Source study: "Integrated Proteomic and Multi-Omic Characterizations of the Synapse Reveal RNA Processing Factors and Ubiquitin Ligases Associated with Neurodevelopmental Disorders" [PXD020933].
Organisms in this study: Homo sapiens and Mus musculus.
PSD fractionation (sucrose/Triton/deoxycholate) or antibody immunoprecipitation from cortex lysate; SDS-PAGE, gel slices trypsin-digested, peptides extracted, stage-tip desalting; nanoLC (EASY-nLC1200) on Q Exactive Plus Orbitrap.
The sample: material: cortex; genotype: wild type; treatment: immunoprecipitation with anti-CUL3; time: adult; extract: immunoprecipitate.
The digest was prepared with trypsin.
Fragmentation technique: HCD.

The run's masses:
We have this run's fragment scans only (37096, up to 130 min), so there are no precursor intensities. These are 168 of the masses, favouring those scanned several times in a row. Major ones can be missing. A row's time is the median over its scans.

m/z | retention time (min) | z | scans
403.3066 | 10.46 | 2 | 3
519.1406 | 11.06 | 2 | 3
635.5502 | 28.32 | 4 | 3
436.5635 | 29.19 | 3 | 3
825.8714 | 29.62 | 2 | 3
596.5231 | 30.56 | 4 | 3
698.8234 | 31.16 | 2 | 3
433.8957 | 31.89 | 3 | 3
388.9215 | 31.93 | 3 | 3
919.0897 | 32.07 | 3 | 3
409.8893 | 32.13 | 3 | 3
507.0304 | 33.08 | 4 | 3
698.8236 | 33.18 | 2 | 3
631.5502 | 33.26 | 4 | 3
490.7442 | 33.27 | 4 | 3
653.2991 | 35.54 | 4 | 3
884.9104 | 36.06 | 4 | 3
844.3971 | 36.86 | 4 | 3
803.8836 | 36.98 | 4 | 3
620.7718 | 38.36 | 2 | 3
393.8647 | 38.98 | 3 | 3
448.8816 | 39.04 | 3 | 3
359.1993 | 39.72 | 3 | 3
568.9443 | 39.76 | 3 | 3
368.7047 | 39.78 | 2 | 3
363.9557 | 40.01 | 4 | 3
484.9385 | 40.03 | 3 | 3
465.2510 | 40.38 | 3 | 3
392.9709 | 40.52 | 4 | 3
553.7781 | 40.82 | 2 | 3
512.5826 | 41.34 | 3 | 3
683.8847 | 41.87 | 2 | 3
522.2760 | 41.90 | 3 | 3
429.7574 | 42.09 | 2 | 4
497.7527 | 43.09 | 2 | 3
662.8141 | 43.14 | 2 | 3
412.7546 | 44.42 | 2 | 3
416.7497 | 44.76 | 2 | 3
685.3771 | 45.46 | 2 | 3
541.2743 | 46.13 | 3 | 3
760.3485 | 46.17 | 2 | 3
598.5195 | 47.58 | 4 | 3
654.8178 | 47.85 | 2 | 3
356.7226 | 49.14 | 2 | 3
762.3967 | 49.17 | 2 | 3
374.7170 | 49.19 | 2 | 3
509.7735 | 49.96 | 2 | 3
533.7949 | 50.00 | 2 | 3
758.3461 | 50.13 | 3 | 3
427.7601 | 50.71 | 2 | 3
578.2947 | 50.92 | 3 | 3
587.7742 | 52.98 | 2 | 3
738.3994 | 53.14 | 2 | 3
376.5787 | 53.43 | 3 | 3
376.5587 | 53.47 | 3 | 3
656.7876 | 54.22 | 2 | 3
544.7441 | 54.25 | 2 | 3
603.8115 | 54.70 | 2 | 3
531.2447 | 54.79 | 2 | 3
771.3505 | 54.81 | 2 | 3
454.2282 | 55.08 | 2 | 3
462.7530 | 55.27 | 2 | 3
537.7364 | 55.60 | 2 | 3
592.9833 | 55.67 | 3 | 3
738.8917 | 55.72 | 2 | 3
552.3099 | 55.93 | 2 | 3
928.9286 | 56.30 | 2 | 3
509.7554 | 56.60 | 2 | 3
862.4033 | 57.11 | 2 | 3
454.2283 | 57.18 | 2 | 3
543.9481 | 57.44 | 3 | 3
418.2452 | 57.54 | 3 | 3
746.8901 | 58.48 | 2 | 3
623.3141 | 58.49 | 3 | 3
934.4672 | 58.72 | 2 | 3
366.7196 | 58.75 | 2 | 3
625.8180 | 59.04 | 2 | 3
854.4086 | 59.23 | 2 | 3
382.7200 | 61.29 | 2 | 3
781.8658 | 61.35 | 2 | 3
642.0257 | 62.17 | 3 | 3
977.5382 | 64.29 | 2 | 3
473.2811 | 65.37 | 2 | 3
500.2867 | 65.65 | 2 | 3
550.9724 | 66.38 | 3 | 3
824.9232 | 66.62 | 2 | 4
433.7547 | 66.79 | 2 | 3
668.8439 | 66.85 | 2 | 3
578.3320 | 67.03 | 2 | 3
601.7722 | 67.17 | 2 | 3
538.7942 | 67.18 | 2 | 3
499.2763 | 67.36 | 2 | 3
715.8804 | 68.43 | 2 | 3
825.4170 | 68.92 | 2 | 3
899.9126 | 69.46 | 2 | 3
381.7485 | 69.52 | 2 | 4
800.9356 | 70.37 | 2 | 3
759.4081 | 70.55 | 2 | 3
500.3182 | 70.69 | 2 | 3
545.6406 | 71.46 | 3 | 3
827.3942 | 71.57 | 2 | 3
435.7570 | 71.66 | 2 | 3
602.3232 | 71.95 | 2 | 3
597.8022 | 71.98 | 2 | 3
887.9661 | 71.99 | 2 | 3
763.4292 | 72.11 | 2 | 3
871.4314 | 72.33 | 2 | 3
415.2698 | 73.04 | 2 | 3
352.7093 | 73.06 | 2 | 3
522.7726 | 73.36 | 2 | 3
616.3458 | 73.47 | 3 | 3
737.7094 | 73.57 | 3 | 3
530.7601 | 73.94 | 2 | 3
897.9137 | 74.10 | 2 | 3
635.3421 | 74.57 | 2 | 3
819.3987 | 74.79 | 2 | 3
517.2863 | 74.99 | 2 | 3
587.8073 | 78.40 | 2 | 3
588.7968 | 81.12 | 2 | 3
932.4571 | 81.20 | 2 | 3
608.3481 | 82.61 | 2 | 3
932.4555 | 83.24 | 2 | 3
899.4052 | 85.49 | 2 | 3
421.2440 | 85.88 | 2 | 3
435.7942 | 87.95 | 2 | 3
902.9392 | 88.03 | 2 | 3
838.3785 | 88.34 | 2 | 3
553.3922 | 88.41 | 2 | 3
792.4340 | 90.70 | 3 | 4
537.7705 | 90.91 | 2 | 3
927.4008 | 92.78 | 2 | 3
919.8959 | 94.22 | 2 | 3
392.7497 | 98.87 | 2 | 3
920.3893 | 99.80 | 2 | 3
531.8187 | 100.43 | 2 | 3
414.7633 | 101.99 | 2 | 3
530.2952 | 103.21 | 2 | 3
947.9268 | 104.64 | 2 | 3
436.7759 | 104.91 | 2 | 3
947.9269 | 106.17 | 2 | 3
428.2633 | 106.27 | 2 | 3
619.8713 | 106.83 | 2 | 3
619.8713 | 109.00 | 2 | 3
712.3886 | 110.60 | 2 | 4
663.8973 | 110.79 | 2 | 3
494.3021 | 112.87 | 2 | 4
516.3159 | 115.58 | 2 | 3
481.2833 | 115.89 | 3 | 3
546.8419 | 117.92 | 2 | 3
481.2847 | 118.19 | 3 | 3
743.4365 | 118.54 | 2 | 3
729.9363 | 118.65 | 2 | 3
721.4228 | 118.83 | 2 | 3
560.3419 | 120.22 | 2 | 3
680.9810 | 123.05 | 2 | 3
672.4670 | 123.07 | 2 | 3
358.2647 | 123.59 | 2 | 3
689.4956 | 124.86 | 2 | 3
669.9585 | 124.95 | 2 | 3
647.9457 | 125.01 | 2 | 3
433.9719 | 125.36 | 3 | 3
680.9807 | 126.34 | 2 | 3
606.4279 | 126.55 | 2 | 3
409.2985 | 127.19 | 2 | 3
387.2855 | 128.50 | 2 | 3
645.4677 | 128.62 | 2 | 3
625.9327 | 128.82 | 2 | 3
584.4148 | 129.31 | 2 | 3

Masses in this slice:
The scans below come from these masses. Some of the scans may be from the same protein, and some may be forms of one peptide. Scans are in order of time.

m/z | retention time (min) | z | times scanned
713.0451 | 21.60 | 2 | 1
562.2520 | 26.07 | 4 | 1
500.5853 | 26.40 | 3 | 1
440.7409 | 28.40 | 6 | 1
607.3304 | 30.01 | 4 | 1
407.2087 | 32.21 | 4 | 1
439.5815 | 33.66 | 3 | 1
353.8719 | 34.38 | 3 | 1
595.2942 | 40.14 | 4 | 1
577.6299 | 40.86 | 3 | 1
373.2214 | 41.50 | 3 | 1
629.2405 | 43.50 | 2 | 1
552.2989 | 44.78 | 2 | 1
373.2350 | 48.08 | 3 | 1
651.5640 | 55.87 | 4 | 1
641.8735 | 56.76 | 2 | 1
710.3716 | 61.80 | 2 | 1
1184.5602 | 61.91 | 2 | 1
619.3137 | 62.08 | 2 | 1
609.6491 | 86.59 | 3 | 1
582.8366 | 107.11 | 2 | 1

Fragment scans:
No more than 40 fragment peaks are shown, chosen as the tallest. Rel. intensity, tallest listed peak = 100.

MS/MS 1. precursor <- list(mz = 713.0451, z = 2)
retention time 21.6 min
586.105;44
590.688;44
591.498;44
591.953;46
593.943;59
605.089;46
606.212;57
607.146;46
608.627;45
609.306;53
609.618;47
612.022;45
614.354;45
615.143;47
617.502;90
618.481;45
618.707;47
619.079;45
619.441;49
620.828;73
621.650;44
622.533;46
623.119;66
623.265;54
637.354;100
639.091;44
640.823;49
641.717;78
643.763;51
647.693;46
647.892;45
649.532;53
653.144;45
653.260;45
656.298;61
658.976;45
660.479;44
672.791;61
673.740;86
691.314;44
Peak labels: no ion series assigned
Possible peptides: no reliable match

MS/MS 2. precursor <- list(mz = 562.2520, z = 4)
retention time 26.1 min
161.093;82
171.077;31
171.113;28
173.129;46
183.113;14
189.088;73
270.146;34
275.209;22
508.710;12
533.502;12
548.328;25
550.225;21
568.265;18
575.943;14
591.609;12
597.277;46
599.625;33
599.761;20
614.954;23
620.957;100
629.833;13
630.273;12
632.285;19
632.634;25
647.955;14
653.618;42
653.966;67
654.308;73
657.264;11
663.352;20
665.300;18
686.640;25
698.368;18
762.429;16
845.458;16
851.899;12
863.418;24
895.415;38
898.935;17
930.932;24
Peak labels:
a2	161.093
b2-H2O	171.077
internal-VA	171.113
b2	189.088
b3-H2O	270.146
y2	275.209
y4	548.328
y10-H3PO4²⁺	629.833
y15³⁺	653.618
y5	663.352
y16³⁺	686.640
y11-H3PO4²⁺	698.368
y7-H3PO4	845.458
y13-H3PO4²⁺	851.899
y14-H3PO4²⁺	895.415
y15-H3PO4²⁺	930.932
Possible peptides:
#1 STVASC(+57.02)M(+15.99)HRQET(+79.97)VDC(+57.02)LKK | very likely
Protein: Calcium/calmodulin-dependent protein kinase type II subunit alpha (Camk2a, P11798)

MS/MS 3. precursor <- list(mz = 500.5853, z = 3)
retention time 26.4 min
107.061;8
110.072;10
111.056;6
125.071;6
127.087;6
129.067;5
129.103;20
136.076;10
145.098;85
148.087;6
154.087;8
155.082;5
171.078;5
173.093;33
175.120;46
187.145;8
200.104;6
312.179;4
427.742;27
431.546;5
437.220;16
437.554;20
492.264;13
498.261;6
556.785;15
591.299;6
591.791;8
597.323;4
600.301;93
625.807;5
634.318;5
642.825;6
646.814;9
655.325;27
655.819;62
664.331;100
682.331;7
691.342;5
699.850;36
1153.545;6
Peak labels:
Imm-H	110.072
a2	145.098
b2-H2O	155.082
b2	173.093
y1	175.120
internal-AQ	200.104
y2	312.179
y6²⁺	427.742
y7²⁺	492.264
y3	498.261
y8²⁺	556.785
y9-H2O²⁺	591.299
y9-NH3²⁺	591.791
y4	597.323
y9²⁺	600.301
y10-H2O²⁺	655.325
y10-NH3²⁺	655.819
y10²⁺	664.331
y11-NH3²⁺	691.342
y11²⁺	699.850
Possible peptides:
#1 TAQSEETRVWHR | near certain
Protein: Calcium/calmodulin-dependent protein kinase type II subunit alpha (Camk2a, P11798)

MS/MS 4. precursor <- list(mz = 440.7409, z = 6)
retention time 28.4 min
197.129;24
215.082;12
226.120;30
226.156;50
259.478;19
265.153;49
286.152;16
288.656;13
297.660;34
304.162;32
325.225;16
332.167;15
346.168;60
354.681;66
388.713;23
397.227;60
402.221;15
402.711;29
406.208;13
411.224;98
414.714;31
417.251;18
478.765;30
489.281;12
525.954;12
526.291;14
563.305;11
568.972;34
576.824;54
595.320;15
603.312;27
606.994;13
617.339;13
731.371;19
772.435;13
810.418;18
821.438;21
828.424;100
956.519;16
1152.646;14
Peak labels:
internal-PV	197.129
internal-PQ	226.120
internal-PK	226.156
y2-H2O	286.152
b5-H2O²⁺	288.656
b5²⁺	297.660
y2	304.162
internal-KPV	325.225
b6-NH3²⁺	346.168
b6²⁺	354.681
b7-H2O²⁺	402.221
b7-NH3²⁺	402.711
b7²⁺	411.224
y7²⁺	414.714
y3	417.251
y8²⁺	478.765
y10²⁺	576.824
y5	603.312
y16³⁺	606.994
y6	731.371
y7-H2O	810.418
b7	821.438
y7	828.424
y8	956.519
y10	1152.646
Possible peptides:
#1 GRKDHNIPQESPKPVKPQGELER | very likely
Protein: Myosin-10 (Myh10, Q5SV64)

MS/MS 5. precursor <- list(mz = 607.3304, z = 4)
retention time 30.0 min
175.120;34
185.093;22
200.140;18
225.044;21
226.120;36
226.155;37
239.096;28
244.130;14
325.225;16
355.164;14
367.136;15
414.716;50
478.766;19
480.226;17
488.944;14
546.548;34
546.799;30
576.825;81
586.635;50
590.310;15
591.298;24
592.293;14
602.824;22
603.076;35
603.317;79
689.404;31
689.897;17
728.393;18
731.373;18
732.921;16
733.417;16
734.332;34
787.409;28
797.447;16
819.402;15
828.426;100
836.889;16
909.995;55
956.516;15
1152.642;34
Compared with scan 4, this peptide measures about 213.11 Da lighter. Recurring here: that scan's y5, y6, y7, y7²⁺, y8, y8²⁺, y10 and y10²⁺.
Peak labels:
y1	175.120
internal-SP	185.093
b2-H2O	226.120
internal-PK	226.155
b2	244.130
internal-KPV	325.225
internal-PQE	355.164
internal-DHN	367.136
y7²⁺	414.716
y8²⁺	478.766
internal-DHNI	480.226
y13³⁺	488.944
y19⁴⁺	546.548
y19⁴⁺ iso1	546.799
y10²⁺	576.825
b5-H2O	590.310
b5-NH3	591.298
parent-H2O⁴⁺	602.824
parent-NH3⁴⁺	603.076
y5	603.317
y12²⁺	689.404
y19³⁺	728.393
y6	731.373
y13²⁺	732.921
y13²⁺ iso1	733.417
y14²⁺	797.447
y7	828.426
y16²⁺	909.995
y8	956.516
y10	1152.642
Possible peptides:
#1 KDHNIPQESPKPVKPQGELER | near certain
Protein: Myosin-10 (Myh10, Q5SV64)

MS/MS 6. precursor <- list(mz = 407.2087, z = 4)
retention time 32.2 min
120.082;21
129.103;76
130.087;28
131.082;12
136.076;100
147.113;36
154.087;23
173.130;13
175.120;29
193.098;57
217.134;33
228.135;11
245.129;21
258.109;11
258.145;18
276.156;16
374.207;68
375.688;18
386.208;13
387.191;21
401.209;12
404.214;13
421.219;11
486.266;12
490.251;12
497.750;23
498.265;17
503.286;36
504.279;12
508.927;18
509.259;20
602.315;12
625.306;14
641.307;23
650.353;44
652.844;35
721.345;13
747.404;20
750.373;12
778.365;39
Peak labels:
Imm-F	120.082
y1-H2O	129.103
y1-NH3	130.087
a2	131.082
Imm-Y	136.076
y1	147.113
internal-PF-CO	217.134
internal-VQ	228.135
internal-PF	245.129
internal-QE	258.109
y2-H2O	258.145
y2	276.156
y6²⁺	374.207
y3-H2O	386.208
y3-NH3	387.191
y3	404.214
internal-TYR	421.219
y4	503.286
y12³⁺	508.927
y12³⁺ iso1	509.259
y9²⁺	602.315
y5	650.353
y10²⁺	652.844
y6	747.404
Possible peptides:
#1 TGYTYRHPFVQEK | near certain
Protein: Beta-adducin (Add2, Q9QYB8)

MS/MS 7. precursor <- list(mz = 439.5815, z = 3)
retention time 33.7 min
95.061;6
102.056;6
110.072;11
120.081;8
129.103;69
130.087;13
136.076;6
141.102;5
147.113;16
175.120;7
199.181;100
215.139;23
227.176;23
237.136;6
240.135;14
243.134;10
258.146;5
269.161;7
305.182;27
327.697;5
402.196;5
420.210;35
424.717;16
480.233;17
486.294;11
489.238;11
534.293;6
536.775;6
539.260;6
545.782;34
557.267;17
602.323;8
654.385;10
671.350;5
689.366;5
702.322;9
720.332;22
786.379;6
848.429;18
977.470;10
Peak labels:
Imm-E	102.056
Imm-H	110.072
y1-H2O	129.103
y1-NH3	130.087
Imm-Y	136.076
y1	147.113
a2	199.181
internal-LE-CO	215.139
b2	227.176
internal-EK-H2O	240.135
internal-LE	243.134
internal-EK	258.146
y3	305.182
y4-H2O	402.196
y4	420.210
y7²⁺	424.717
y8-H2O²⁺	480.233
y8²⁺	489.238
internal-LEKY	534.293
y9-H2O²⁺	536.775
y5-H2O	539.260
y9²⁺	545.782
y5	557.267
y10²⁺	602.323
y6-H2O	702.322
y6	720.332
y7	848.429
y8	977.470
Possible peptides:
#1 LILEKYHDGTK | near certain
Protein: 2',3'-cyclic-nucleotide 3'-phosphodiesterase (Cnp, P16330)

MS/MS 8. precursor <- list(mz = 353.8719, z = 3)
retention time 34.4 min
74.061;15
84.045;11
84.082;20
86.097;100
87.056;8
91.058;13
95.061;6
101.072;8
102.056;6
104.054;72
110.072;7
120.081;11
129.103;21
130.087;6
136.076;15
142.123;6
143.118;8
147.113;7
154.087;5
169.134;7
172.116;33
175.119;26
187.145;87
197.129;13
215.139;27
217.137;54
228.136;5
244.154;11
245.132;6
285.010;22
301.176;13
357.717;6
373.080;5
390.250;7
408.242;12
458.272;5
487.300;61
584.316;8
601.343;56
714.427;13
Peak labels:
Imm-T	74.061
Imm-K-NH3	84.082
Imm-L/I	86.097
Imm-N	87.056
Imm-M	104.054
y1	175.119
internal-LT-CO	187.145
internal-LT-H2O	197.129
internal-LT	215.139
a2	217.137
internal-IN	228.136
y4²⁺	244.154
b2	245.132
y5²⁺	301.176
y6²⁺	357.717
y3	390.250
y7²⁺	408.242
y4	487.300
y5-NH3	584.316
y5	601.343
y6	714.427
Possible peptides:
#1 MLTINPSKR | near certain
Protein: Calcium/calmodulin-dependent protein kinase type II subunit alpha (Camk2a, P11798)

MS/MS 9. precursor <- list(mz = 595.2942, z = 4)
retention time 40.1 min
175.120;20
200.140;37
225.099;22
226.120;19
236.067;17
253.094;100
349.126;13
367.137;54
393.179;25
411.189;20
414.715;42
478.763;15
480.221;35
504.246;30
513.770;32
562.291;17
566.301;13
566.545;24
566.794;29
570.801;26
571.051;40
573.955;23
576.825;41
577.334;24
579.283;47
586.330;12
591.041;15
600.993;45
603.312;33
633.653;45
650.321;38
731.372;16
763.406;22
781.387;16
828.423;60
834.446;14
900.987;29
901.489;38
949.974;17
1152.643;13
Relative to scan 5, the neutral mass is about 48.14 Da lighter. Shared peaks include that scan's y1, y5, y6, y7, y7²⁺, y8²⁺, y10 and y10²⁺.
Peak labels:
y1	175.120
a2	225.099
internal-PQ	226.120
b2	253.094
b3-H2O	349.126
b3	367.137
y7²⁺	414.715
y8²⁺	478.763
b4	480.221
parent-H3PO4⁴⁺	570.801
parent-H3PO4⁴⁺ iso1	571.051
y10²⁺	576.825
parent-NH3⁴⁺	591.041
y5	603.312
y16³⁺	633.653
y6	731.372
y7	828.423
y16-H3PO4²⁺	900.987
y16-H3PO4²⁺ iso1	901.489
y16²⁺	949.974
y10	1152.643
Possible peptides:
#1 DHNIPQES(+79.97)PKPVKPQGELER | very likely
Protein: Myosin-10 (Myh10, Q5SV64)

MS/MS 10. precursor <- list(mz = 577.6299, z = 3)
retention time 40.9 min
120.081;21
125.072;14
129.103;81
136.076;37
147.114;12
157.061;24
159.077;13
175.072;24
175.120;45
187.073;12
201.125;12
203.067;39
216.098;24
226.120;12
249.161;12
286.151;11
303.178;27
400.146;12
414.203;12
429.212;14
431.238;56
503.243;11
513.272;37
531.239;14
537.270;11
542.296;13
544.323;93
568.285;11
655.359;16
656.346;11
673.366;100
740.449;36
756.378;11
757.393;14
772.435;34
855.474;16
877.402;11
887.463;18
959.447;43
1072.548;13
Peak labels:
internal-AD-CO	159.077
a2	175.072
y1	175.120
internal-AD	187.073
b2	203.067
internal-SQ	216.098
y2-NH3	286.151
y2	303.178
b4-H2O	400.146
internal-KNAD	429.212
y3	431.238
b5	531.239
y4	544.323
y5-H2O	655.359
y5	673.366
y6	772.435
y7	887.463
b9	959.447
y9	1072.548
Possible peptides:
#1 SDSQLKNADVELQQR | near certain
Protein: AP-2 complex subunit alpha-2 (Ap2a2, P17427)

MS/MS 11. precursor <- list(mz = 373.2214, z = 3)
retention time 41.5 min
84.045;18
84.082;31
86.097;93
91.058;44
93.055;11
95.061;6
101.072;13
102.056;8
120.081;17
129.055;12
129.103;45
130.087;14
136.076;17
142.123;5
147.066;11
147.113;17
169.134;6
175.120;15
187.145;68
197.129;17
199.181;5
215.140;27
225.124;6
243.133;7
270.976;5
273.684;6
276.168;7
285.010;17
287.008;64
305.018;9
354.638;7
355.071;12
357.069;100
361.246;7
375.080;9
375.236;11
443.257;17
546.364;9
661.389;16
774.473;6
Peak labels:
Imm-E-H2O	84.045
Imm-K-NH3	84.082
Imm-L/I	86.097
Imm-E	102.056
y1-H2O	129.103
y1-NH3	130.087
y1	147.113
a2	187.145
b2-H2O	197.129
b2	215.140
y5²⁺	273.684
y3	361.246
y8-H2O²⁺	443.257
y5	546.364
y6	661.389
y7	774.473
Possible peptides:
#1 TIELDGKTIK | near certain
Protein: Ras-related protein Rab-1B (Rab1b, Q9D1G1) (or a close relative)

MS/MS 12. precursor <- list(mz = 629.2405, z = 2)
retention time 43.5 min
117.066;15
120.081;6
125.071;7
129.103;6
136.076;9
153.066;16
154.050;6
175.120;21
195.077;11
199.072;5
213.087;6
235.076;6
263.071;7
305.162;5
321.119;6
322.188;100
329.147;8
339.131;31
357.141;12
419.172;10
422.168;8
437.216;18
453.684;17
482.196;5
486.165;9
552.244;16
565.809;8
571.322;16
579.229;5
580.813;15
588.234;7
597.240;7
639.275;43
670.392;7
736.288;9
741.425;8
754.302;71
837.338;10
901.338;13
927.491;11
Peak labels:
Imm-F	120.081
y1	175.120
b2-H2O	195.077
b2	213.087
internal-SM(+15.99)	235.076
internal-M(+15.99)D	263.071
y2-NH3	305.162
y2	322.188
a4	329.147
b4-H2O	339.131
b4	357.141
y3	437.216
b5-H2O	486.165
y4	552.244
parent-CH4SO²⁺	597.240
y5	639.275
y6-H2O	736.288
y6	754.302
y7-CH4SO	837.338
y7	901.338
Possible peptides:
#1 (-17.03)-QTGSM(+15.99)DSDDFR | near certain
Protein: Actinin alpha 4 (Actn4, A0A1L1SV25)

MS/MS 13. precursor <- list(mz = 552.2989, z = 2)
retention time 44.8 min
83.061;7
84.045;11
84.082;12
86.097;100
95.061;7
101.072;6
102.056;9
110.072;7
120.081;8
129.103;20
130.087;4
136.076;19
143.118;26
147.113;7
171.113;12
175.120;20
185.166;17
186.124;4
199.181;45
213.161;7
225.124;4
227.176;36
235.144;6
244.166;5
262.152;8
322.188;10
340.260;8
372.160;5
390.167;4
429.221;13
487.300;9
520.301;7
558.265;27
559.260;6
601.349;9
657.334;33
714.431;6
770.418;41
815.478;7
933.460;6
Against scan 8, the neutral mass is about 43.99 Da heavier. The peaks in common include that scan's y1, y4, y5 and y6.
Peak labels:
Imm-K-NH3	84.082
Imm-L/I	86.097
y1	175.120
b2-CH4SO	225.124
b3-H2O	372.160
b3	390.167
y4	487.300
parent-CH4SO²⁺	520.301
y5	601.349
y6	714.431
y7	815.478
Possible peptides:
#1 (+27.99)-M(+15.99)LTINPSKR | likely
Protein: Calcium/calmodulin-dependent protein kinase type II subunit alpha (Camk2a, P11798), if the peptide is right

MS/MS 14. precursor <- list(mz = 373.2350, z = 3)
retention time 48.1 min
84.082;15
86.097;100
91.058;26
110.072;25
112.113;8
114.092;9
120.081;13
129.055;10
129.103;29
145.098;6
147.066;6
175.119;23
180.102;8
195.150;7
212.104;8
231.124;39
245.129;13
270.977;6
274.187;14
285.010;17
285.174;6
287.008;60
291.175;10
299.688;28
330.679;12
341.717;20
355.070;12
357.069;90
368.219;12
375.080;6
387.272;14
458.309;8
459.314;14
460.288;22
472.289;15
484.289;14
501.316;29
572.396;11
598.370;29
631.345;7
Peak labels:
Imm-K-NH3	84.082
Imm-L/I	86.097
Imm-H	110.072
a1	114.092
y1	175.119
internal-PN	212.104
y2	274.187
y5-NH3²⁺	291.175
y5²⁺	299.688
y6²⁺	368.219
y3	387.272
b8²⁺	472.289
y4-NH3	484.289
y4	501.316
y5	598.370
Possible peptides:
#1 (+27.99)-LLKHPNIVR | likely
#2 LLK(+27.99)HPNIVR | long shot
These differ only in where the modification sits.
Protein: Calcium/calmodulin-dependent protein kinase type II subunit alpha (Camk2a, P11798) (or a close relative)

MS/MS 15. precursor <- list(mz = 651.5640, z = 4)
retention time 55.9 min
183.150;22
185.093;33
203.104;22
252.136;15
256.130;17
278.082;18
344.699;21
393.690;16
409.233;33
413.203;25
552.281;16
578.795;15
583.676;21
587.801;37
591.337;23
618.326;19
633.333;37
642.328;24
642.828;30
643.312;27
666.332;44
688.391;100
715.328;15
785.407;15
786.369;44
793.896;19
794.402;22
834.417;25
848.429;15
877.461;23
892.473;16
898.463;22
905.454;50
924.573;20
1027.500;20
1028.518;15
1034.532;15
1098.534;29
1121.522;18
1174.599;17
Peak labels:
y6-H3PO4²⁺	344.699
y6²⁺	393.690
y3	409.233
internal-PLSD	413.203
b10²⁺	552.281
b11-H2O²⁺	578.795
b11²⁺	587.801
y5-H3PO4	591.337
y12-H3PO4²⁺	666.332
y6-H3PO4	688.391
y12²⁺	715.328
y6	786.369
b15²⁺	793.896
b15²⁺ iso1	794.402
b7	834.417
y7-H3PO4	848.429
a8	877.461
b8	905.454
y10-H3PO4	1121.522
b11	1174.599
Possible peptides:
#1 KRDFASEAPTAPLSDAC(+57.02)PLS(+79.97)PHR | very likely
Protein: Myosin phosphatase Rho-interacting protein (Mprip, P97434)

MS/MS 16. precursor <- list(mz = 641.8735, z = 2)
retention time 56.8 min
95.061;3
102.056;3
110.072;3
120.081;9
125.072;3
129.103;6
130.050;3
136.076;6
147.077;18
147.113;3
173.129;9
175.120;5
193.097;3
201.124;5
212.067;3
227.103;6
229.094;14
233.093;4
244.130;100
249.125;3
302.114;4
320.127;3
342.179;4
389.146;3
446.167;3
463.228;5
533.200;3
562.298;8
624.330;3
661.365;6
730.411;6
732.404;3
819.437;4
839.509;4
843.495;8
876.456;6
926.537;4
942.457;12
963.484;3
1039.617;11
Peak labels: no ion series assigned
Possible peptides: no peptide assigned

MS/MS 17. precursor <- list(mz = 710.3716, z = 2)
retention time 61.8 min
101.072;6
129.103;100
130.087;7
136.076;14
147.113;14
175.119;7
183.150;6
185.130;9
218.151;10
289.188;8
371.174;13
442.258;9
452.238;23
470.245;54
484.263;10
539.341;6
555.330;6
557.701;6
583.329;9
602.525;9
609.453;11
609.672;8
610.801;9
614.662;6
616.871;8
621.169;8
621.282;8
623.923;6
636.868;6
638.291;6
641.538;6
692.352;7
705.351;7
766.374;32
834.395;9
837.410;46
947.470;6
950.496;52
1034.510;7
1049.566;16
Peak labels:
Imm-Q	101.072
y1-H2O	129.103
y1-NH3	130.087
Imm-Y	136.076
y1	147.113
internal-LA	185.130
y2	218.151
y3	289.188
b3	371.174
b4-H2O	452.238
b4	470.245
a5	555.330
b5	583.329
y7	766.374
y8	837.410
y9	950.496
y10	1049.566
Possible peptides:
#1 C(+39.99)VKVLAGQEYAAK | likely
Protein: Calcium/calmodulin-dependent protein kinase type II subunit alpha (Camk2a, P11798), if the peptide is right

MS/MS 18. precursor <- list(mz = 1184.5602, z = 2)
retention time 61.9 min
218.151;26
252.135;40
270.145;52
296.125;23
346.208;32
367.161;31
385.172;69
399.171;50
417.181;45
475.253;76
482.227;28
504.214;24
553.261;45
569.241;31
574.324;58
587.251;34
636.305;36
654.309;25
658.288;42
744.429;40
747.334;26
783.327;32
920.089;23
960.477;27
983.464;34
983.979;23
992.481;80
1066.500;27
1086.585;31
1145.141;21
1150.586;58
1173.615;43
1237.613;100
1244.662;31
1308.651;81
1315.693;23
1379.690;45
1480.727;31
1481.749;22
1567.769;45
Peak labels:
y2	218.151
internal-TAP-H2O	252.135
internal-TAP	270.145
b3-H2O	296.125
y3	346.208
b4-H2O	367.161
b4	385.172
internal-PATM(+15.99)	417.181
y4	475.253
b5	482.227
internal-PATM(+15.99)S	504.214
b6	553.261
y5	574.324
b7-H2O	636.305
b7	654.309
y7	744.429
b8-H2O	783.327
y20-CH4SO²⁺	960.477
y20-H2O²⁺	983.464
y20²⁺	992.481
y11-CH4SO	1086.585
y11	1150.586
y12-CH4SO	1173.615
y12	1237.613
y13	1308.651
y14-CH4SO	1315.693
y14	1379.690
y15	1480.727
y16	1567.769
Possible peptides:
#1 (-17.03)-QTTAPATM(+15.99)STAASGTTM(+15.99)GLVEQAK | near certain
Protein: Calcium/calmodulin-dependent protein kinase type II subunit beta (Camk2b, P28652)

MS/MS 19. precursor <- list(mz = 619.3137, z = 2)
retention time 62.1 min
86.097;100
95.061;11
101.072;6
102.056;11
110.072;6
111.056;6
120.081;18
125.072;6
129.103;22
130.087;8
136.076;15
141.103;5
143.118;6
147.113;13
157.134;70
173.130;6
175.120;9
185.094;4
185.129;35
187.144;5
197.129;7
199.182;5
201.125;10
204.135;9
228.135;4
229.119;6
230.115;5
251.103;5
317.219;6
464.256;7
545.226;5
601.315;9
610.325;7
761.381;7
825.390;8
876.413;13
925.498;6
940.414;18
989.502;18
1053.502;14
Peak labels:
Imm-L/I	86.097
y1-H2O	129.103
y1-NH3	130.087
y1	147.113
a2	157.134
b2	185.129
internal-LD-CO	201.125
y2	204.135
internal-LD	229.119
y3	317.219
y4	464.256
y7	825.390
y8-CH4SO	876.413
y8	940.414
y9-CH4SO	989.502
y9	1053.502
Possible peptides:
#1 AILDDM(+15.99)VM(+15.99)LGK | near certain
Protein: Long-chain-fatty-acid--CoA ligase 6 (Acsl6, Q91WC3)

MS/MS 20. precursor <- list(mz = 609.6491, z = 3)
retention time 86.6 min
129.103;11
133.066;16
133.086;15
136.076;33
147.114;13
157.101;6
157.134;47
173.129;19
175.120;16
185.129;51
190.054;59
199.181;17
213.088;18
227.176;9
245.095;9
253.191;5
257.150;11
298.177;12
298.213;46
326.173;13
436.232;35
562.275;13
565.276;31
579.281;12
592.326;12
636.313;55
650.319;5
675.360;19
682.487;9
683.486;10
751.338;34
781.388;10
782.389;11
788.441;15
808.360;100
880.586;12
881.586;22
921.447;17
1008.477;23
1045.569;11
Peak labels:
Imm-Y	136.076
a2	157.134
y1	175.120
b2	185.129
internal-LL-CO	199.181
internal-LL	227.176
b3	298.213
y3	436.232
y4	565.276
y5	636.313
y6	751.338
y7	808.360
y8	921.447
y9	1008.477
Possible peptides:
#1 ALLISTGYSLGDAEFNR | near certain
Protein: Actinin alpha 4 (Actn4, A0A1L1SV25)

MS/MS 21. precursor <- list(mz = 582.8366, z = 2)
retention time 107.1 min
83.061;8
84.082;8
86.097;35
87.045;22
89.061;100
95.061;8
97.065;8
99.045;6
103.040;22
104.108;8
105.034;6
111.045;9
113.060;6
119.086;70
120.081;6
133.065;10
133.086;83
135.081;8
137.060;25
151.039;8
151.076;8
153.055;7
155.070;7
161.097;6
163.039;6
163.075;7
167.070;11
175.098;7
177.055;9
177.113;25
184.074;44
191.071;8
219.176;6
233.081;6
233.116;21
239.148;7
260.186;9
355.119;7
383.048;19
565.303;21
Peak labels: no ion series assigned
Possible peptides: no confident match

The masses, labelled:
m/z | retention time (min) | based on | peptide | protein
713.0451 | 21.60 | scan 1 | unlabelled | -
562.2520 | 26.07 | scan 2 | STVASC(+57.02)M(+15.99)HRQET(+79.97)VDC(+57.02)LKK | Camk2a
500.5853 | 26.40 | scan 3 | TAQSEETRVWHR | Camk2a
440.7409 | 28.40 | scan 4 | GRKDHNIPQESPKPVKPQGELER | Myh10
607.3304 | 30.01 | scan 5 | KDHNIPQESPKPVKPQGELER | Myh10
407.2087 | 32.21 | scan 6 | TGYTYRHPFVQEK | Add2
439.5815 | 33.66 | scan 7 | LILEKYHDGTK | Cnp
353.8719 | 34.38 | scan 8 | MLTINPSKR | Camk2a
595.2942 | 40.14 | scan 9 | DHNIPQES(+79.97)PKPVKPQGELER | Myh10
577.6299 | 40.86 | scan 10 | SDSQLKNADVELQQR | Ap2a2
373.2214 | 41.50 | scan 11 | TIELDGKTIK | Rab1b (or a close relative)
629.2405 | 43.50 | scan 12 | (-17.03)-QTGSM(+15.99)DSDDFR | Actn4
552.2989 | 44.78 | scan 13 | (+27.99)-M(+15.99)LTINPSKR (uncertain) | Camk2a, if the peptide is right
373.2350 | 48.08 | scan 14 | (+27.99)-LLKHPNIVR (site uncertain) | Camk2a (or a close relative)
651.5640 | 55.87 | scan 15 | KRDFASEAPTAPLSDAC(+57.02)PLS(+79.97)PHR | Mprip
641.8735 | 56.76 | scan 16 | unlabelled | -
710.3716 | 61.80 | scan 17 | C(+39.99)VKVLAGQEYAAK (uncertain) | Camk2a, if the peptide is right
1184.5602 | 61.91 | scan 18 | (-17.03)-QTTAPATM(+15.99)STAASGTTM(+15.99)GLVEQAK | Camk2b
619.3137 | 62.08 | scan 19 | AILDDM(+15.99)VM(+15.99)LGK | Acsl6
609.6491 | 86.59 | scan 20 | ALLISTGYSLGDAEFNR | Actn4
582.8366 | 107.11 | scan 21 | unlabelled | -

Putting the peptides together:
- Scans 2, 3, 8 and 14: 4 peptides of Calcium/calmodulin-dependent protein kinase type II subunit alpha (Camk2a, P11798). These scans cover residues 66-74, 251-259, 275-292 and 446-457 of its 478 residues. 1 of the peptides could also come from a close relative. Scans 13 and 17 may belong here too.
- Scans 4, 5 and 9: 3 peptides of Myosin-10 (Myh10, Q5SV64). These scans cover residues 204-226 of its 2007 residues.
- Scans 12 and 20: 2 peptides of Actinin alpha 4 (Actn4, A0A1L1SV25). These scans cover residues 807-834 of its 932 residues.